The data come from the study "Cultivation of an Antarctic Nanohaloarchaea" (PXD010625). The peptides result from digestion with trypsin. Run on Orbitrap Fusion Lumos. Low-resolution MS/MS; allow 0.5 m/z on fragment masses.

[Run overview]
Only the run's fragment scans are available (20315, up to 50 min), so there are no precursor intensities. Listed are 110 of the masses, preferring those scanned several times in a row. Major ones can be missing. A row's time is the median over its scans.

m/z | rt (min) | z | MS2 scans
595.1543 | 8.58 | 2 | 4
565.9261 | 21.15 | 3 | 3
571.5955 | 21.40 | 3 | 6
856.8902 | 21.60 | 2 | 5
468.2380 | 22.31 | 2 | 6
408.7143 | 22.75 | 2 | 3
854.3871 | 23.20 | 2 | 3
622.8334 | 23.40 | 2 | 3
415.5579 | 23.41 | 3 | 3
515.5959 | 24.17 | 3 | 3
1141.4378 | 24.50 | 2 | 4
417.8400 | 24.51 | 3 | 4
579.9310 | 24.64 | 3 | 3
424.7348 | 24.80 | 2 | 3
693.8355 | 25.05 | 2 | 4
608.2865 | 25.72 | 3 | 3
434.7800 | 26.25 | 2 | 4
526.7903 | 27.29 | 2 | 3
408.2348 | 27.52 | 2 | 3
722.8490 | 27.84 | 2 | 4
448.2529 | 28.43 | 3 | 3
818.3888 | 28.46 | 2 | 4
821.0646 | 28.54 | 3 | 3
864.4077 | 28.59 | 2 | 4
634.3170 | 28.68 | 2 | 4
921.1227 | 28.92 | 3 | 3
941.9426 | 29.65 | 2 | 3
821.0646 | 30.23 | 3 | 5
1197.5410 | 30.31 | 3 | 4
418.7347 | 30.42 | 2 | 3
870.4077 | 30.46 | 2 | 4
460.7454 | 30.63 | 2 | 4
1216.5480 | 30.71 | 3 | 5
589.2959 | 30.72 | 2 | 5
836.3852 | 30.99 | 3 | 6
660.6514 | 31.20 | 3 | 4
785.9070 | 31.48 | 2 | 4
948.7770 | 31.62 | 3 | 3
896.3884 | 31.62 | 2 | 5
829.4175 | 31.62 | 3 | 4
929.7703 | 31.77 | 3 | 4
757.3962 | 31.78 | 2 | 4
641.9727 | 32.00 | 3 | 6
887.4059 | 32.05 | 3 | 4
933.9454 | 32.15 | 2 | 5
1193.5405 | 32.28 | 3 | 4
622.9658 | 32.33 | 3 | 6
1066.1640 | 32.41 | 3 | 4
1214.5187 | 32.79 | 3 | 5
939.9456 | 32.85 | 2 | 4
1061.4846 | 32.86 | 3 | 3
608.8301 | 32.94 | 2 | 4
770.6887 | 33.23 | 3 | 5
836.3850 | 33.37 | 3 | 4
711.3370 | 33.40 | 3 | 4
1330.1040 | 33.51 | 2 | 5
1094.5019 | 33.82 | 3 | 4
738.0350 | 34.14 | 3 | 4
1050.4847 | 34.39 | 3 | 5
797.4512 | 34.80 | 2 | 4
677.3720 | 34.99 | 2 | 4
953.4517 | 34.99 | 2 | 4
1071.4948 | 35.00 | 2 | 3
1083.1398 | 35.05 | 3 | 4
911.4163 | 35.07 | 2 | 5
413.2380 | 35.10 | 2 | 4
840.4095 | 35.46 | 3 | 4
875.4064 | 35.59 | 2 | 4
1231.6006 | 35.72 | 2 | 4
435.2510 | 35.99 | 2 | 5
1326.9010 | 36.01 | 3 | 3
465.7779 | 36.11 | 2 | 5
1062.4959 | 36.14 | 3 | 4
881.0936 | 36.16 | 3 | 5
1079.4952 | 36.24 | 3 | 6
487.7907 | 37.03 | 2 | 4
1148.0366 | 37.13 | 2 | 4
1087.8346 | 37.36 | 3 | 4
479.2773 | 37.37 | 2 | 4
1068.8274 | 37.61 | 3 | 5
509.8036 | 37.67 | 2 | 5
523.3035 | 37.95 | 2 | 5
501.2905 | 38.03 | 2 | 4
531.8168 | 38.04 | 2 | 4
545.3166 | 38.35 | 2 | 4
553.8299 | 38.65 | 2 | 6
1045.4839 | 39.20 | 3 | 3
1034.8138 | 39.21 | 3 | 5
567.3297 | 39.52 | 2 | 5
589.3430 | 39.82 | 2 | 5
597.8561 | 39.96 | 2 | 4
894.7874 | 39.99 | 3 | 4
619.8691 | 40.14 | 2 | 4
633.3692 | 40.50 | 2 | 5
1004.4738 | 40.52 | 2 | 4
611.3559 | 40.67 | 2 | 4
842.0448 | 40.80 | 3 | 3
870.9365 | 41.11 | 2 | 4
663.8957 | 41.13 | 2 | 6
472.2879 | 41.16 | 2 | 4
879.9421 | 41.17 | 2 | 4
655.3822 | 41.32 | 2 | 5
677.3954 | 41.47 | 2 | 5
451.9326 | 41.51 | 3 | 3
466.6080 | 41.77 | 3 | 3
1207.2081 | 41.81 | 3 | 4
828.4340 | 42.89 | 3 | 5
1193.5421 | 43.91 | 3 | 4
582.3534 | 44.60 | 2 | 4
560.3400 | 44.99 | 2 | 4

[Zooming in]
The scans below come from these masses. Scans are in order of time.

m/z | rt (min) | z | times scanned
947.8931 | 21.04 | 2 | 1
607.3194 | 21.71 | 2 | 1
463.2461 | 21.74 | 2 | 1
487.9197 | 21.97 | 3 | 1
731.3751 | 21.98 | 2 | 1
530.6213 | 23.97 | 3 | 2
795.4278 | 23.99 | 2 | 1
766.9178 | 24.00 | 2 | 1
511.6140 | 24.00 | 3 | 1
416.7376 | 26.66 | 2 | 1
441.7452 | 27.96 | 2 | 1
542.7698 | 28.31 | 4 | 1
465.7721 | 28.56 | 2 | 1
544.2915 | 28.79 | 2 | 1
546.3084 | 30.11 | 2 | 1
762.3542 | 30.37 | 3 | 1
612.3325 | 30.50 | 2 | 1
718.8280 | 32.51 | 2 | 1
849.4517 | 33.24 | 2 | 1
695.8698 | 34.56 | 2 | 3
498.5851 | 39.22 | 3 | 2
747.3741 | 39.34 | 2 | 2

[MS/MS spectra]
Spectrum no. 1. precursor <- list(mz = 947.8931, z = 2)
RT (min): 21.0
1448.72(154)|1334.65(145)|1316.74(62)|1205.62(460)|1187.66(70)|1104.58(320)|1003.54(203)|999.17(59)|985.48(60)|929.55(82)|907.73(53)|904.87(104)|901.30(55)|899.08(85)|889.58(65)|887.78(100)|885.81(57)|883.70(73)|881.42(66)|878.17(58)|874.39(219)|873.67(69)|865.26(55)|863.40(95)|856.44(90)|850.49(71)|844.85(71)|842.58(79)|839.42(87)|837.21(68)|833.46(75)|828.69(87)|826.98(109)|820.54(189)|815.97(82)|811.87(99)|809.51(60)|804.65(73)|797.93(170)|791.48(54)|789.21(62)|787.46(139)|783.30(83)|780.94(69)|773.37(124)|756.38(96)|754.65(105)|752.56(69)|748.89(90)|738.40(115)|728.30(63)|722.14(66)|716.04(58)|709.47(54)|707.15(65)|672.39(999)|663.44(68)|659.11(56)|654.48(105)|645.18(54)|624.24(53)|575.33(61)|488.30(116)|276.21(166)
First choice: EESTNETTESDPSPDTR (very high)
Fragment assignments:
* 276.21 = y2
* 488.30 = y4
* 575.33 = y5
* 654.48 = y6-H2O
* 672.39 = y6
* 773.37 = b7-H2O
* 787.46 = y7
* 791.48 = b7
* 856.44 = y8-H2O
* 874.39 = y8 or b8-H2O
* 985.48 = y9-H2O
* 1003.54 = y9
* 1104.58 = y10
* 1187.66 = y11-H2O
* 1205.62 = y11
* 1316.74 = y12-H2O
* 1334.65 = y12
* 1448.72 = y13

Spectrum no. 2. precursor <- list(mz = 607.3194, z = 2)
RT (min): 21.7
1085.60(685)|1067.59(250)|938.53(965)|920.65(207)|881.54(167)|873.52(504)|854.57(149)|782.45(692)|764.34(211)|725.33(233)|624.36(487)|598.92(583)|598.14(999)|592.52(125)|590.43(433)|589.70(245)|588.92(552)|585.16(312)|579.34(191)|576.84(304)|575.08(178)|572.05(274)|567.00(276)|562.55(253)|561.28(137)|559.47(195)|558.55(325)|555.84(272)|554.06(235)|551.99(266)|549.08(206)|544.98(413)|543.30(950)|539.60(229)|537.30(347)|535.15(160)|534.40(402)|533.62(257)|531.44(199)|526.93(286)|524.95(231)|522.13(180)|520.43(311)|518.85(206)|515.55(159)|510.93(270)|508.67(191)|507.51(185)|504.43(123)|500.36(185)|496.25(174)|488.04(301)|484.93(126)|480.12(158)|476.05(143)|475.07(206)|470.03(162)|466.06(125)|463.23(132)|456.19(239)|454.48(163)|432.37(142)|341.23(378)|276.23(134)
First choice: KFGVGTPADH(cam)K (moderate)
Fragment assignments:
* 276.23 = b2
* 341.23 = y2
* 432.37 = b4
* 456.19 = y3
* 470.03 = y9++
* 534.40 = b10++ or y10-H2O++
* 543.30 = y10++
* 590.43 = b6
* 598.14 = precursor-H2O++
* 624.36 = y5
* 725.33 = y6
* 782.45 = y7
* 873.52 = b9
* 881.54 = y8
* 938.53 = y9
* 1067.59 = b10
* 1085.60 = y10

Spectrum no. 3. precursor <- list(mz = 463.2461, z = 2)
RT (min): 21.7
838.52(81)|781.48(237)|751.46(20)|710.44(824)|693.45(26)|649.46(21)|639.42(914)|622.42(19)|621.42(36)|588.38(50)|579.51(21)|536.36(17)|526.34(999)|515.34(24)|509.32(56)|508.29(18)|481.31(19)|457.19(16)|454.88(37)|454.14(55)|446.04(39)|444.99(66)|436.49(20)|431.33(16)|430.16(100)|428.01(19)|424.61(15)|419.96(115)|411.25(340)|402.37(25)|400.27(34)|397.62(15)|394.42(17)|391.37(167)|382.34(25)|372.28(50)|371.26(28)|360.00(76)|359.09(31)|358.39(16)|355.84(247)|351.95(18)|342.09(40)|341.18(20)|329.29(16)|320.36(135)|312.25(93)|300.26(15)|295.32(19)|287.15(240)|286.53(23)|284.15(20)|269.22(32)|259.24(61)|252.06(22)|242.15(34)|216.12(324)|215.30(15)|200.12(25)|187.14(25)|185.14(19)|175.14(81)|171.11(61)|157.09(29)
First choice: SGAAIDVHR (very high)
Fragment assignments:
* 157.09 = y1-H2O
* 175.14 = y1
* 216.12 = b3
* 269.22 = b4-H2O
* 287.15 = b4
* 312.25 = y2
* 320.36 = y5++
* 355.84 = y6++
* 372.28 = a5
* 391.37 = y7++
* 400.27 = b5
* 411.25 = y3
* 419.96 = y8++
* 509.32 = y4-NH3
* 515.34 = b6
* 526.34 = y4
* 621.42 = y5-H2O
* 639.42 = y5
* 693.45 = y6-NH3
* 710.44 = y6
* 751.46 = b8
* 781.48 = y7
* 838.52 = y8

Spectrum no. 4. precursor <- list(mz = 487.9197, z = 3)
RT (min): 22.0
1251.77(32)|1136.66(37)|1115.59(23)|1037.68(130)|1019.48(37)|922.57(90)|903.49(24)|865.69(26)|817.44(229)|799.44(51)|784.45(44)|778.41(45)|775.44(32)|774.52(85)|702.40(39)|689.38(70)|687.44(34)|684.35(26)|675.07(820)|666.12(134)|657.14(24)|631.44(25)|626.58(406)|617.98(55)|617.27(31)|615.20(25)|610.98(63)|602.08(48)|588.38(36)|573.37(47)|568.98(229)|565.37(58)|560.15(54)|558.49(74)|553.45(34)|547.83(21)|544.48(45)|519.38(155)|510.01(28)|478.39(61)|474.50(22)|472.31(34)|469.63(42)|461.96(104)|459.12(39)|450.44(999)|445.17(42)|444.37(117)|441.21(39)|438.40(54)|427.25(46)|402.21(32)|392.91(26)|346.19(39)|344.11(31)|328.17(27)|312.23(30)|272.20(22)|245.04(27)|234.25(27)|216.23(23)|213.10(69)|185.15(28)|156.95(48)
First choice: IPDVDGSGRPPHSK (very high)
Fragment assignments:
* 216.23 = y2-H2O
* 234.25 = y2
* 444.37 = y13-H2O+++
* 450.44 = y13+++
* 461.96 = y9++
* 519.38 = y10++
* 565.37 = y5
* 568.98 = y11++
* 626.58 = y12++
* 666.12 = y13-H2O++
* 675.07 = y13++
* 684.35 = b7
* 778.41 = y7
* 865.69 = y8
* 922.57 = y9
* 1037.68 = y10
* 1136.66 = y11
* 1251.77 = y12

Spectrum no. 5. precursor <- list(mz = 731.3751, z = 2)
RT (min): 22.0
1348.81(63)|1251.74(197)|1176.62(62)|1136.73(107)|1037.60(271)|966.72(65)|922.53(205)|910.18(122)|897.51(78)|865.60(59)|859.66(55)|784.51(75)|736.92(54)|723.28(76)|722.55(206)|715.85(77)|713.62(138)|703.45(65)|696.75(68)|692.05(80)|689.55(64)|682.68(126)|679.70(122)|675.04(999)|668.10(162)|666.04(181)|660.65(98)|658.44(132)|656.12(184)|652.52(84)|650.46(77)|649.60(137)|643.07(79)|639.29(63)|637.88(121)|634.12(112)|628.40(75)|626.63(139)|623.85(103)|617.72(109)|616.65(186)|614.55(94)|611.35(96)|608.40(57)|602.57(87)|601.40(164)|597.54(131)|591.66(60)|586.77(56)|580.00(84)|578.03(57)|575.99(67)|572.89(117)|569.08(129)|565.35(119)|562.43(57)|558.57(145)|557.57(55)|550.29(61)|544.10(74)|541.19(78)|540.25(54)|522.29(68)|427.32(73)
Same neutral mass as scan 4, in a different charge state and at about the same time. Shared peaks include that scan's y8, y9, y10, y11, y11++, y12, y12++ and y13++.
First choice: IPDVDGSGRPPHSK (very high)
Fragment assignments:
* 522.29 = b5-H2O
* 540.25 = b5
* 565.35 = y5
* 569.08 = y11++
* 626.63 = y12++
* 658.44 = b13++
* 666.04 = y13-H2O++
* 675.04 = y13++
* 703.45 = y6-H2O
* 722.55 = precursor-H2O++
* 865.60 = y8
* 897.51 = b9
* 922.53 = y9
* 1037.60 = y10
* 1136.73 = y11
* 1251.74 = y12
* 1348.81 = y13

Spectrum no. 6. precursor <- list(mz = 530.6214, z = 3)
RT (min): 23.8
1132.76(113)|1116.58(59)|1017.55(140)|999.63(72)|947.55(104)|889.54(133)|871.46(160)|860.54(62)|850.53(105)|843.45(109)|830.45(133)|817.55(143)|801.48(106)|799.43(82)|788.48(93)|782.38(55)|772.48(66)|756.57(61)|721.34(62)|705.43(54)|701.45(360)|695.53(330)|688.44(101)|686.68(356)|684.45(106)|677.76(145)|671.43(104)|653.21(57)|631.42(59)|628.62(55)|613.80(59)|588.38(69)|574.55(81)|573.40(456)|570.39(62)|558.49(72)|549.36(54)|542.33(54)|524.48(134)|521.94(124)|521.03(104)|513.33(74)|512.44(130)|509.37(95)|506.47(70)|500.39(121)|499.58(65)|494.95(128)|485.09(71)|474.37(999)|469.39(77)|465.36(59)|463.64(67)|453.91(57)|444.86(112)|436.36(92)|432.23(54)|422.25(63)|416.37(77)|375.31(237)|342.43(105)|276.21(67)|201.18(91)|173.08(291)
First choice: SIEKTD(cam)GTQVVVTR (low); alternatively SIE(cam)KTDGTQVVVTR (very low); alternatively SIEK(cam)TDGTQVVVTR (very low)
Too few site-determining ions to place the modification firmly.
Fragment assignments (best match):
* 201.18 = b2
* 276.21 = y2
* 375.31 = y3
* 436.36 = b8-H2O++
* 474.37 = y4
* 500.39 = b9-H2O++
* 509.37 = b9++
* 542.33 = b5-NH3
* 573.40 = y5
* 574.55 = y5 13C
* 684.45 = y6-NH3
* 686.68 = y12-H2O++
* 695.53 = y12++
* 701.45 = y6
* 788.48 = b7
* 871.46 = b8-H2O
* 889.54 = b8
* 999.63 = b9-H2O
* 1017.55 = b9
* 1116.58 = b10
* 1132.76 = y10

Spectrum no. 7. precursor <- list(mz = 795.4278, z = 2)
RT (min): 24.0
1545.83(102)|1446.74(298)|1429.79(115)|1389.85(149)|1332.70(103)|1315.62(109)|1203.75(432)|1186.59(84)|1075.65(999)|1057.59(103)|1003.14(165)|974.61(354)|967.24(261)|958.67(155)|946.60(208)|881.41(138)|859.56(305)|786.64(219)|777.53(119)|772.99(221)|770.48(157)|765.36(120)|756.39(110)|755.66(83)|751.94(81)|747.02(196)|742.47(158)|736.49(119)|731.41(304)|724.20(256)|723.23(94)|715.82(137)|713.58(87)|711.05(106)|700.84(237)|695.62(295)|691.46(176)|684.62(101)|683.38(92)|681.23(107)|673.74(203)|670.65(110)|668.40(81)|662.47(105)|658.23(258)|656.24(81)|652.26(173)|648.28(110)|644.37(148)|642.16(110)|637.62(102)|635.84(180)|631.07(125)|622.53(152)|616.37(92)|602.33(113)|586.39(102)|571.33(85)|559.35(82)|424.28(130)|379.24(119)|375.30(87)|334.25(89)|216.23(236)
First choice: SIE(cam)KTDGTQVVVTR (low); alternatively (cam)-SIEKTDGTQVVVTR (very low)
Too few site-determining ions to place the modification firmly.
Fragment assignments (best match):
* 375.30 = y3
* 602.33 = y11++
* 616.37 = b5
* 695.62 = y12++
* 731.41 = b6
* 751.94 = y13++
* 770.48 = b7-H2O
* 786.64 = precursor-H2O++
* 859.56 = y8
* 974.61 = y9
* 1057.59 = y10-H2O
* 1075.65 = y10
* 1203.75 = y11
* 1389.85 = y12

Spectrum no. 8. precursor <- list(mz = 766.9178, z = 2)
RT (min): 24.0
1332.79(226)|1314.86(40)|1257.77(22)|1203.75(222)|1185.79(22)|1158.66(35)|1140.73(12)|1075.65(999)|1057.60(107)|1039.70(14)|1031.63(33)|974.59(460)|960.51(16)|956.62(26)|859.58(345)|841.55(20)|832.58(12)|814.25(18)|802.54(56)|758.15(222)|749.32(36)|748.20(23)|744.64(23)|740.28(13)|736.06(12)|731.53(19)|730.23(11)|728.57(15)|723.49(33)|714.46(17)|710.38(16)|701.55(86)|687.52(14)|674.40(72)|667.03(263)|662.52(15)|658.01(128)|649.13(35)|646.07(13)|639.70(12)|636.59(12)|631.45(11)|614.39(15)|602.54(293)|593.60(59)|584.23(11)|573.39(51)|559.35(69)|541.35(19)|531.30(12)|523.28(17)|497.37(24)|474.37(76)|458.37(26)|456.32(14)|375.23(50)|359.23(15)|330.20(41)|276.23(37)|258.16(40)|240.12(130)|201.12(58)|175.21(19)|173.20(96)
First choice: SIEKTDGTQVVVTR (very high)
Fragment assignments:
* 173.20 = a2
* 175.21 = y1
* 201.12 = b2
* 258.16 = y2-H2O
* 276.23 = y2
* 330.20 = b3
* 375.23 = y3
* 458.37 = b4
* 474.37 = y4
* 559.35 = b5
* 573.39 = y5
* 602.54 = y11++
* 658.01 = y12-H2O++
* 667.03 = y12++
* 674.40 = b6
* 701.55 = y6
* 723.49 = y13++
* 758.15 = precursor-H2O++
* 802.54 = y7
* 841.55 = y8-H2O
* 859.58 = y8
* 956.62 = y9-H2O
* 960.51 = b9
* 974.59 = y9
* 1031.63 = a10
* 1057.60 = y10-H2O
* 1075.65 = y10
* 1158.66 = b11
* 1185.79 = y11-H2O
* 1203.75 = y11
* 1257.77 = b12
* 1314.86 = y12-H2O
* 1332.79 = y12

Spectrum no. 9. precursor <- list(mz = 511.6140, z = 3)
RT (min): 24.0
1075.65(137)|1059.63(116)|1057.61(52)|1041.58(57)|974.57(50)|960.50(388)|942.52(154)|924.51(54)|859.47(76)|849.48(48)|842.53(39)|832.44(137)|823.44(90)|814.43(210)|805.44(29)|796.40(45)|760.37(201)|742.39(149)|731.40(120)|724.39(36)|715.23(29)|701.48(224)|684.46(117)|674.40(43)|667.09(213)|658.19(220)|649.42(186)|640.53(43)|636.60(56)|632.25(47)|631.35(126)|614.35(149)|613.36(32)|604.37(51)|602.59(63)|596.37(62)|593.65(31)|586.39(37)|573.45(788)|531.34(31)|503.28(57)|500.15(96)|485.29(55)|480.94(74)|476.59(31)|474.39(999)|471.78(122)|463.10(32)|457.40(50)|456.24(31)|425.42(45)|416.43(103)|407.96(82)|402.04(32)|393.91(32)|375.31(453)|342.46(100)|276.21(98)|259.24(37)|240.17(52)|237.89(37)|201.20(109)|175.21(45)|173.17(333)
The same neutral mass as scan 8, at another charge and at about the same time. Recurring here: scan 8's y4, y5, y6, y8, y9, y10, y11++ and y12++.
First choice: SIEKTDGTQVVVTR (very high)
Fragment assignments:
* 173.17 = a2
* 175.21 = y1
* 201.20 = b2
* 237.89 = y4++
* 259.24 = y2-NH3
* 276.21 = y2
* 375.31 = y3
* 407.96 = b8-H2O++
* 457.40 = y4-NH3
* 471.78 = b9-H2O++
* 474.39 = y4
* 480.94 = b9++
* 531.34 = a5
* 573.45 = y5
* 602.59 = y11++
* 667.09 = y12++
* 674.40 = b6
* 684.46 = y6-NH3
* 701.48 = y6
* 731.40 = b7
* 814.43 = b8-H2O
* 832.44 = b8
* 842.53 = y8-NH3
* 859.47 = y8
* 942.52 = b9-H2O
* 960.50 = b9
* 974.57 = y9
* 1041.58 = b10-H2O
* 1057.61 = y10-H2O
* 1059.63 = b10
* 1075.65 = y10

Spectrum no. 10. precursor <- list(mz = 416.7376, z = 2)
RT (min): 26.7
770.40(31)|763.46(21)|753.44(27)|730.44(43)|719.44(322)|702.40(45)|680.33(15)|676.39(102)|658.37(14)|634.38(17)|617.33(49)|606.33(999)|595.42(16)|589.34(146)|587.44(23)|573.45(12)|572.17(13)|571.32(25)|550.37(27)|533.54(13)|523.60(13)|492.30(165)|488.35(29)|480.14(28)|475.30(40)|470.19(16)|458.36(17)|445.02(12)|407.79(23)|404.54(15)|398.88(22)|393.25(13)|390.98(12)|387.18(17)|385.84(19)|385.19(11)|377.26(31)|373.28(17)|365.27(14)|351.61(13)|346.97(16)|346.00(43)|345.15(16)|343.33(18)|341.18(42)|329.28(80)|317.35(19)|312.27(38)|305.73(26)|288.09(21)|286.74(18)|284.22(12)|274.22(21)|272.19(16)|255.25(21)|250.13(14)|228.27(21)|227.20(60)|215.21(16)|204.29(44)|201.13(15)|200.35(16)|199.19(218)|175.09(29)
First choice: LLNYGPR (very high)
Fragment assignments:
* 175.09 = y1
* 199.19 = a2
* 227.20 = b2
* 255.25 = y2-NH3
* 312.27 = y3-NH3
* 329.28 = y3
* 341.18 = b3
* 407.79 = precursor-H2O++
* 475.30 = y4-NH3
* 492.30 = y4
* 589.34 = y5-NH3
* 606.33 = y5
* 702.40 = y6-NH3
* 719.44 = y6

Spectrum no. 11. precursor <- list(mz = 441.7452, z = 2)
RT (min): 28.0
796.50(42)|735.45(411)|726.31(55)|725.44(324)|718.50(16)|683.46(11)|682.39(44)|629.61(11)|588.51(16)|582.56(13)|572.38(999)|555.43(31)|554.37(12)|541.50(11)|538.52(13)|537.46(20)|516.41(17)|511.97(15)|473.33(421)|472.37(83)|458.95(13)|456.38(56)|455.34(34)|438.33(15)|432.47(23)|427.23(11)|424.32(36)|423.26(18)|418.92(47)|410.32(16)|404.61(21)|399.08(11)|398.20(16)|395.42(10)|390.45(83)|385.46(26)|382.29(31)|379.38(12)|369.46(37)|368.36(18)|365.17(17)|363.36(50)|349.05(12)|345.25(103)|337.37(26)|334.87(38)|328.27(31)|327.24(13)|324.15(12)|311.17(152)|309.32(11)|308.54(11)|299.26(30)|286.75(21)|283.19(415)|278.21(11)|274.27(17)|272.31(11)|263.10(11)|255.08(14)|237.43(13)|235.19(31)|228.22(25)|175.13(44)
First choice: FYVQAVR (very high)
Fragment assignments:
* 175.13 = y1
* 283.19 = a2
* 286.75 = y5++
* 311.17 = b2
* 328.27 = y3-NH3
* 345.25 = y3
* 382.29 = a3
* 455.34 = y4-H2O
* 456.38 = y4-NH3
* 473.33 = y4
* 555.43 = y5-NH3
* 572.38 = y5
* 735.45 = y6

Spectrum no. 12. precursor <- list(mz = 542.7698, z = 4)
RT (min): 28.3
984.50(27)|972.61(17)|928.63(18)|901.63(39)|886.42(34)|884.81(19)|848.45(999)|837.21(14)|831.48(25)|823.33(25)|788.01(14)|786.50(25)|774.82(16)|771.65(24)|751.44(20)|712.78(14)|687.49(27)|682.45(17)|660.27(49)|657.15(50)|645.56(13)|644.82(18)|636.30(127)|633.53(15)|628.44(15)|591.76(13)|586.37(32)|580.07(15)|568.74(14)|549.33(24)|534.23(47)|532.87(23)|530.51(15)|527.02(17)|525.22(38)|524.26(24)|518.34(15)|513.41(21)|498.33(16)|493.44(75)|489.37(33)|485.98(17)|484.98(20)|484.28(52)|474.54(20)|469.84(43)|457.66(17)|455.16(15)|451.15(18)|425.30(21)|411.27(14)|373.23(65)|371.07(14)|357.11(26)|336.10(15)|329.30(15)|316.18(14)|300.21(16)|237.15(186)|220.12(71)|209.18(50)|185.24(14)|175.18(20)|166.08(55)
First choice: (ac)-MQAVWDLEQGKYGFAVQR (moderate)
Fragment assignments:
* 237.15 = y4++
* 373.23 = b3
* 484.98 = y8++
* 513.41 = y9++
* 823.33 = y7-NH3
* 848.45 = b14++
* 886.42 = b7

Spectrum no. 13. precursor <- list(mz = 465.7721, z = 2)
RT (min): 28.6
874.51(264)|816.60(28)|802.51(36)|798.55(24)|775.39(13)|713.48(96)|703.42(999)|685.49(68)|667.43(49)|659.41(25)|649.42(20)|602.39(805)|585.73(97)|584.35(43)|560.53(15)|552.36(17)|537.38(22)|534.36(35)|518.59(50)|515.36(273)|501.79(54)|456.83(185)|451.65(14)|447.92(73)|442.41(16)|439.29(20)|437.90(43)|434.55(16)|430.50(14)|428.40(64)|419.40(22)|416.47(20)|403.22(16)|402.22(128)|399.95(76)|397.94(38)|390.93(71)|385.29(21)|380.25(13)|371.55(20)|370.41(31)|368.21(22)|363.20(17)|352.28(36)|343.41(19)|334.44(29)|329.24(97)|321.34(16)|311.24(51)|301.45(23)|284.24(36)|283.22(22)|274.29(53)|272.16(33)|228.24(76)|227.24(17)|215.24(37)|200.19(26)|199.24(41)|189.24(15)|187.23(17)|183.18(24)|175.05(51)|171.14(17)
First choice: GGLTSLQVR (very high)
Fragment assignments:
* 175.05 = y1
* 228.24 = b3
* 274.29 = y2
* 311.24 = b4-H2O
* 329.24 = b4
* 352.28 = y6++
* 385.29 = y3-NH3
* 402.22 = y3
* 403.22 = y3 13C
* 456.83 = precursor-H2O++
* 515.36 = y4
* 584.35 = y5-H2O
* 602.39 = y5
* 685.49 = y6-H2O
* 703.42 = y6
* 798.55 = y7-H2O
* 816.60 = y7

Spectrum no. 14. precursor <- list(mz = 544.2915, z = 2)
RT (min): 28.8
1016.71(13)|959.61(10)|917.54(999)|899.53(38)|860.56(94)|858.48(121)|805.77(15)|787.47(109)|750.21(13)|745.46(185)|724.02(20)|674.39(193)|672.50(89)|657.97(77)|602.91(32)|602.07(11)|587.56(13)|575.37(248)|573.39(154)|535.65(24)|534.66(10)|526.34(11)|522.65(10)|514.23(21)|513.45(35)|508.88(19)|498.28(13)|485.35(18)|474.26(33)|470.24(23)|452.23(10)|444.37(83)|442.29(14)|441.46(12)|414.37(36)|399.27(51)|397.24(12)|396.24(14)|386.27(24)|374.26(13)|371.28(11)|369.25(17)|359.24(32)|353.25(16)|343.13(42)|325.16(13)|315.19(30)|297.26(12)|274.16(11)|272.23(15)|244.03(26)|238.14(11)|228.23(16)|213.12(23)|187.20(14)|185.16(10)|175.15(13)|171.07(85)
First choice: AVGDAVTDLAR (very high)
Fragment assignments:
* 171.07 = b2
* 315.19 = a4
* 343.13 = b4
* 359.24 = y3
* 386.27 = a5
* 414.37 = b5
* 474.26 = y4
* 513.45 = b6
* 575.37 = y5
* 674.39 = y6
* 745.46 = y7
* 860.56 = y8
* 899.53 = y9-H2O
* 917.54 = y9

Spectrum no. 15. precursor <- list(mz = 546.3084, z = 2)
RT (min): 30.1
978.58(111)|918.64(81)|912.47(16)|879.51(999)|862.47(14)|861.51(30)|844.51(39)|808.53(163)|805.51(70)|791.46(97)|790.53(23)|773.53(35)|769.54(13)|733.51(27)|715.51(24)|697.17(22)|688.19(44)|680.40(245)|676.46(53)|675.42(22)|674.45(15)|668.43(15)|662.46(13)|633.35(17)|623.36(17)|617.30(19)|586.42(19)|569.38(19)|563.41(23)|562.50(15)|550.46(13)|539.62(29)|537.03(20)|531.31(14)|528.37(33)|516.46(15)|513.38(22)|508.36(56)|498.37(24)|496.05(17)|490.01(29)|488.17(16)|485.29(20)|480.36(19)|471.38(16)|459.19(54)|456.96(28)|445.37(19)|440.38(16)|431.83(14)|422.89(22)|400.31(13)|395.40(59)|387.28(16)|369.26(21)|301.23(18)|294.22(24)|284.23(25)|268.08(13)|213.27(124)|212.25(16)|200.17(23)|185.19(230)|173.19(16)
First choice: LVAQGDLTFK (very high)
Fragment assignments:
* 185.19 = a2
* 213.27 = b2
* 284.23 = b3
* 294.22 = y2
* 490.01 = y9++
* 508.36 = y4
* 680.40 = y6
* 790.53 = y7-H2O
* 791.46 = y7-NH3
* 808.53 = y7
* 861.51 = y8-H2O
* 879.51 = y8
* 978.58 = y9

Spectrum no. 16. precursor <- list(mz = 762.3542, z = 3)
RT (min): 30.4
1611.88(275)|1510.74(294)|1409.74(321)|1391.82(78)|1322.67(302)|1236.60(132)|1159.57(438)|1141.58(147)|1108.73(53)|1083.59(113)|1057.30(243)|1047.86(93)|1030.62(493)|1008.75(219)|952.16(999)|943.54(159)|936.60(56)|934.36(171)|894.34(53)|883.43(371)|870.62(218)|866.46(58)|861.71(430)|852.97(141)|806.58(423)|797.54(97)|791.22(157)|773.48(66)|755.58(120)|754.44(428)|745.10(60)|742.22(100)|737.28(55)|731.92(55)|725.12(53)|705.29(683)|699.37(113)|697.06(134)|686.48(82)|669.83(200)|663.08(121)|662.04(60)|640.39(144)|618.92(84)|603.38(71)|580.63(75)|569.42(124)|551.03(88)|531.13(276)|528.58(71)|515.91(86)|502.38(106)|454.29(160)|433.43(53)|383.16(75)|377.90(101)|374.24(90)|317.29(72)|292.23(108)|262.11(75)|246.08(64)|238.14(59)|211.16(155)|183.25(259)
First choice: ATPIYQTTSYEFENADHAAR (very high)
Fragment assignments:
* 246.08 = y2
* 317.29 = y3
* 377.90 = y7++
* 383.16 = b4
* 454.29 = y4
* 515.91 = y9++
* 569.42 = y5
* 640.39 = y6
* 662.04 = y11++
* 705.29 = y12++ or y18+++
* 754.44 = y7
* 755.58 = y7 13C
* 797.54 = y14-H2O++
* 806.58 = y14++
* 866.46 = y8-NH3
* 870.62 = y15++
* 883.43 = y8
* 952.16 = y16++
* 1008.75 = y17++
* 1030.62 = y9
* 1057.30 = y18++
* 1108.73 = b10-H2O
* 1141.58 = y10-H2O
* 1159.57 = y10
* 1322.67 = y11
* 1409.74 = y12
* 1510.74 = y13
* 1611.88 = y14

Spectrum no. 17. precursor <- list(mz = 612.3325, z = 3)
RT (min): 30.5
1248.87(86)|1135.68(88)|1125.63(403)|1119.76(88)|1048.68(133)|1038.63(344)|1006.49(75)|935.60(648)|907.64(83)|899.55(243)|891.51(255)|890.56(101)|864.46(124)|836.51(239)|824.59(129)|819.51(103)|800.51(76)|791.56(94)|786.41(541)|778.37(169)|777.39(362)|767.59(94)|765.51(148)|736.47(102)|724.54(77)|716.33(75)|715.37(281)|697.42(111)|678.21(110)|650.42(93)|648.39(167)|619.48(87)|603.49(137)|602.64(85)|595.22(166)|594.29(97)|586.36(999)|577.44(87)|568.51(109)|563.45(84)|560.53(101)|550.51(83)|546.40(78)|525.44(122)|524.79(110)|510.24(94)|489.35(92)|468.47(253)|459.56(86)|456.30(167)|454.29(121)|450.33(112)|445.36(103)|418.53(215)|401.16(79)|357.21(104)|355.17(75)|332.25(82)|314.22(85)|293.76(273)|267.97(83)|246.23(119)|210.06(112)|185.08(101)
First choice: AKHLDLSAVIAEPAGDAR at M+1 (very high)
Fragment assignments:
* 246.23 = y2
* 293.76 = y6++
* 401.16 = y4-NH3
* 450.33 = b4 or y9++
* 459.56 = b9-H2O++
* 468.47 = b9++
* 489.35 = y5
* 560.53 = b11++
* 586.36 = y6
* 650.42 = a6
* 697.42 = y7-H2O
* 715.37 = y7
* 716.33 = y7 13C
* 765.51 = b7
* 786.41 = y8
* 819.51 = b8-NH3
* 836.51 = b8
* 899.55 = y9
* 935.60 = b9
* 1048.68 = b10
* 1119.76 = b11
* 1248.87 = b12

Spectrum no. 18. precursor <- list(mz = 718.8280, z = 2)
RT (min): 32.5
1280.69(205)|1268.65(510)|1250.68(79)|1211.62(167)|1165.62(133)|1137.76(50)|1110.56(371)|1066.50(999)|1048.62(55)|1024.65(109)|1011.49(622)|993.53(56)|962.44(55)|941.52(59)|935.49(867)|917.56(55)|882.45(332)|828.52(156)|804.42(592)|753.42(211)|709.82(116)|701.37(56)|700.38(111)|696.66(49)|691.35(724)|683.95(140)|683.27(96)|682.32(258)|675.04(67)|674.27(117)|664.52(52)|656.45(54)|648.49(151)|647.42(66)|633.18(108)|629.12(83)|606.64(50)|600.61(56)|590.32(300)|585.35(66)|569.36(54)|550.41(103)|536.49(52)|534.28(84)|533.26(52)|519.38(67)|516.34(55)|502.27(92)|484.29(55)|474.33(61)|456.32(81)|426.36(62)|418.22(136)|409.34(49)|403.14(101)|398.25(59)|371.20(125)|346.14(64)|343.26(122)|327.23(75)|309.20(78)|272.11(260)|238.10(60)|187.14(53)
First choice: GVDVMMITGDNER (very high)
Fragment assignments:
* 272.11 = b3
* 343.26 = a4
* 346.14 = y6++
* 371.20 = b4
* 418.22 = y3
* 474.33 = a5
* 484.29 = b5-H2O
* 502.27 = b5
* 516.34 = y4-NH3
* 533.26 = y4
* 590.32 = y5
* 633.18 = b6
* 674.27 = y6-NH3
* 691.35 = y6
* 709.82 = precursor-H2O++
* 804.42 = y7
* 917.56 = y8-H2O
* 935.49 = y8
* 1048.62 = y9-H2O
* 1066.50 = y9
* 1165.62 = y10
* 1280.69 = y11

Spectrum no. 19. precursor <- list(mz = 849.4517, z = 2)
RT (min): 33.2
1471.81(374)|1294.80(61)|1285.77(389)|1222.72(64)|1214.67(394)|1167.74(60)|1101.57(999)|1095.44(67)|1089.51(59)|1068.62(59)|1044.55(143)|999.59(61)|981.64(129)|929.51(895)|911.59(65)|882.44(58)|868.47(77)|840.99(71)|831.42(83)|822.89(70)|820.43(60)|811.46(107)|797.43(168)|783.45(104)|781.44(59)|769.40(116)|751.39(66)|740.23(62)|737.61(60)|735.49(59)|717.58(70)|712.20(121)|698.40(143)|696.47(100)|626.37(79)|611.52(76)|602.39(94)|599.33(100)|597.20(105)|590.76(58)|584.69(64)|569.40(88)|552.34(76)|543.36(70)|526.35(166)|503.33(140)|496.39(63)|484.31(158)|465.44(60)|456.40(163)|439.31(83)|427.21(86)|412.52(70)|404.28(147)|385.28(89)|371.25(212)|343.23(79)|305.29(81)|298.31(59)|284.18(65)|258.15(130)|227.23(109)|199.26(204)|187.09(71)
First choice: LIGEALGDPDDVVVASK (very high)
Fragment assignments:
* 199.26 = a2
* 227.23 = b2
* 284.18 = b3
* 305.29 = y3
* 385.28 = a4
* 404.28 = y4
* 456.40 = a5 or y9-H2O++
* 465.44 = y9++
* 484.31 = b5
* 503.33 = y5
* 569.40 = a6
* 602.39 = y6
* 626.37 = a7
* 717.58 = y7
* 751.39 = b8-H2O
* 769.40 = b8
* 911.59 = y9-H2O
* 929.51 = y9
* 981.64 = b10
* 1044.55 = y10
* 1068.62 = a11
* 1101.57 = y11
* 1214.67 = y12
* 1285.77 = y13
* 1294.80 = b13
* 1471.81 = y15

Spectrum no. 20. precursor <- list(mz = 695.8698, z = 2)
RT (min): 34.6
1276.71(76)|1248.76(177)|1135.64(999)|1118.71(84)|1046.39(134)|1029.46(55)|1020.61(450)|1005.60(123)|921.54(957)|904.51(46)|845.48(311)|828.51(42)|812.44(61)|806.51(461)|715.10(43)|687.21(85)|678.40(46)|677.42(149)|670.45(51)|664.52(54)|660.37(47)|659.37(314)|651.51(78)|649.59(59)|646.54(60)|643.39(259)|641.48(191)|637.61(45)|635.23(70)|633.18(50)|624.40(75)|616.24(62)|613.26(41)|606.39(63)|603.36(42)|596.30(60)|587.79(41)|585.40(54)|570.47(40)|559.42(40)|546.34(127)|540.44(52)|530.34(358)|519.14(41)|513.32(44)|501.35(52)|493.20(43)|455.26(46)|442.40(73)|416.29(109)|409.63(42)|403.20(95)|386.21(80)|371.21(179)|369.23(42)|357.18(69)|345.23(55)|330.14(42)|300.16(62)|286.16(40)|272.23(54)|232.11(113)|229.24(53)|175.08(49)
First choice: AAIDVDYLNQIR (very high)
Fragment assignments:
* 175.08 = y1
* 371.21 = b4
* 416.29 = y3
* 442.40 = a5
* 513.32 = y4-NH3
* 530.34 = y4
* 585.40 = b6
* 643.39 = y5
* 687.21 = precursor-H2O++
* 806.51 = y6
* 904.51 = y7-NH3
* 921.54 = y7
* 1020.61 = y8
* 1135.64 = y9
* 1248.76 = y10

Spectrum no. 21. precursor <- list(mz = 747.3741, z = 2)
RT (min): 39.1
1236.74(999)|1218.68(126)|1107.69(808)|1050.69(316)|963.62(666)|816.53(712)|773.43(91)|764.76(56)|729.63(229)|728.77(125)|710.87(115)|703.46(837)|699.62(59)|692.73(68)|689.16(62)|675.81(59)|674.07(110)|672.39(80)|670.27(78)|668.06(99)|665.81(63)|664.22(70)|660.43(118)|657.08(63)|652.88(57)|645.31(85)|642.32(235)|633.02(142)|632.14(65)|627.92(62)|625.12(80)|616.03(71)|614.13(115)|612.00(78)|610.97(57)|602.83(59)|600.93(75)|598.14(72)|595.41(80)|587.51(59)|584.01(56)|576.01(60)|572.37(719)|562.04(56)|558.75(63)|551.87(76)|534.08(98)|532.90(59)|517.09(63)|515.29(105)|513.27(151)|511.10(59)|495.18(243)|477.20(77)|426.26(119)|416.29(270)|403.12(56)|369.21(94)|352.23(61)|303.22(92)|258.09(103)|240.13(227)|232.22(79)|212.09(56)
First choice: EQEGSFLMGVLAGR (very high)
Fragment assignments:
* 232.22 = y2
* 240.13 = b2-H2O
* 258.09 = b2
* 303.22 = y3
* 352.23 = y7++
* 369.21 = b3-H2O
* 416.29 = y4
* 426.26 = b4-H2O
* 513.27 = b5-H2O
* 515.29 = y5
* 572.37 = y6
* 660.43 = b6-H2O
* 674.07 = y13-H2O++
* 703.46 = y7
* 773.43 = b7-H2O
* 816.53 = y8
* 963.62 = y9
* 1050.69 = y10
* 1107.69 = y11
* 1218.68 = y12-H2O
* 1236.74 = y12

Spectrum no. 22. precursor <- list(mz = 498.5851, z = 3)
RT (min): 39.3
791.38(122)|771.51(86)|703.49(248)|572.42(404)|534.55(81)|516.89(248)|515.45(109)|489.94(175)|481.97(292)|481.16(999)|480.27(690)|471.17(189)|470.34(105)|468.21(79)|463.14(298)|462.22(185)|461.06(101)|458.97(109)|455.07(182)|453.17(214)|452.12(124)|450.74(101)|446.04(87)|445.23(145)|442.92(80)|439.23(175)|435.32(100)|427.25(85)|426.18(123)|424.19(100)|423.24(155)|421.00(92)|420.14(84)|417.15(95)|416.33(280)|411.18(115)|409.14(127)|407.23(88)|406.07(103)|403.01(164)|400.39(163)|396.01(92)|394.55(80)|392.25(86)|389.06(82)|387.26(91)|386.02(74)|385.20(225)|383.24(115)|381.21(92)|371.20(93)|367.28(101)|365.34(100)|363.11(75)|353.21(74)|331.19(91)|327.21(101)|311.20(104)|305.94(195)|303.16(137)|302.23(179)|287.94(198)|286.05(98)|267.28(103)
Same neutral mass as scan 21, in a different charge state and at about the same time. Shared peaks include that scan's y4, y5, y6 and y7.
First choice: EQEGSFLMGVLAGR (very high)
Fragment assignments:
* 416.33 = y4
* 417.15 = y4 13C
* 481.16 = b9-H2O++
* 515.45 = y5
* 572.42 = y6
* 703.49 = y7
* 791.38 = b7

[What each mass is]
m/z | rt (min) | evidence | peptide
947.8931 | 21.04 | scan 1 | EESTNETTESDPSPDTR
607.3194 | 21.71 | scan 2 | KFGVGTPADH(cam)K (uncertain)
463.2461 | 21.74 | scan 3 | SGAAIDVHR
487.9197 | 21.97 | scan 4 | IPDVDGSGRPPHSK
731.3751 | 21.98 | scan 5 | IPDVDGSGRPPHSK
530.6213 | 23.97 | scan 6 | SIEKTD(cam)GTQVVVTR (only a guess)
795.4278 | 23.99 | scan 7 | SIE(cam)KTDGTQVVVTR (uncertain)
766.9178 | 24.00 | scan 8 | SIEKTDGTQVVVTR
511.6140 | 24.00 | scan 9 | SIEKTDGTQVVVTR
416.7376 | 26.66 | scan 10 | LLNYGPR
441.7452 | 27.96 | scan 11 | FYVQAVR
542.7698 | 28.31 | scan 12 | (ac)-MQAVWDLEQGKYGFAVQR (uncertain)
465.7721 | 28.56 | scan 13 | GGLTSLQVR
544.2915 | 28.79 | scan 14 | AVGDAVTDLAR
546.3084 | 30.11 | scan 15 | LVAQGDLTFK
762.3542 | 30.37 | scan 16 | ATPIYQTTSYEFENADHAAR
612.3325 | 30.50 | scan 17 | AKHLDLSAVIAEPAGDAR at M+1
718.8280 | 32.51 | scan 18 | GVDVMMITGDNER
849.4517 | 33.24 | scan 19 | LIGEALGDPDDVVVASK
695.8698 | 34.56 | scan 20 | AAIDVDYLNQIR
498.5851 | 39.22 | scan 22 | EQEGSFLMGVLAGR
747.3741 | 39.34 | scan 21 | EQEGSFLMGVLAGR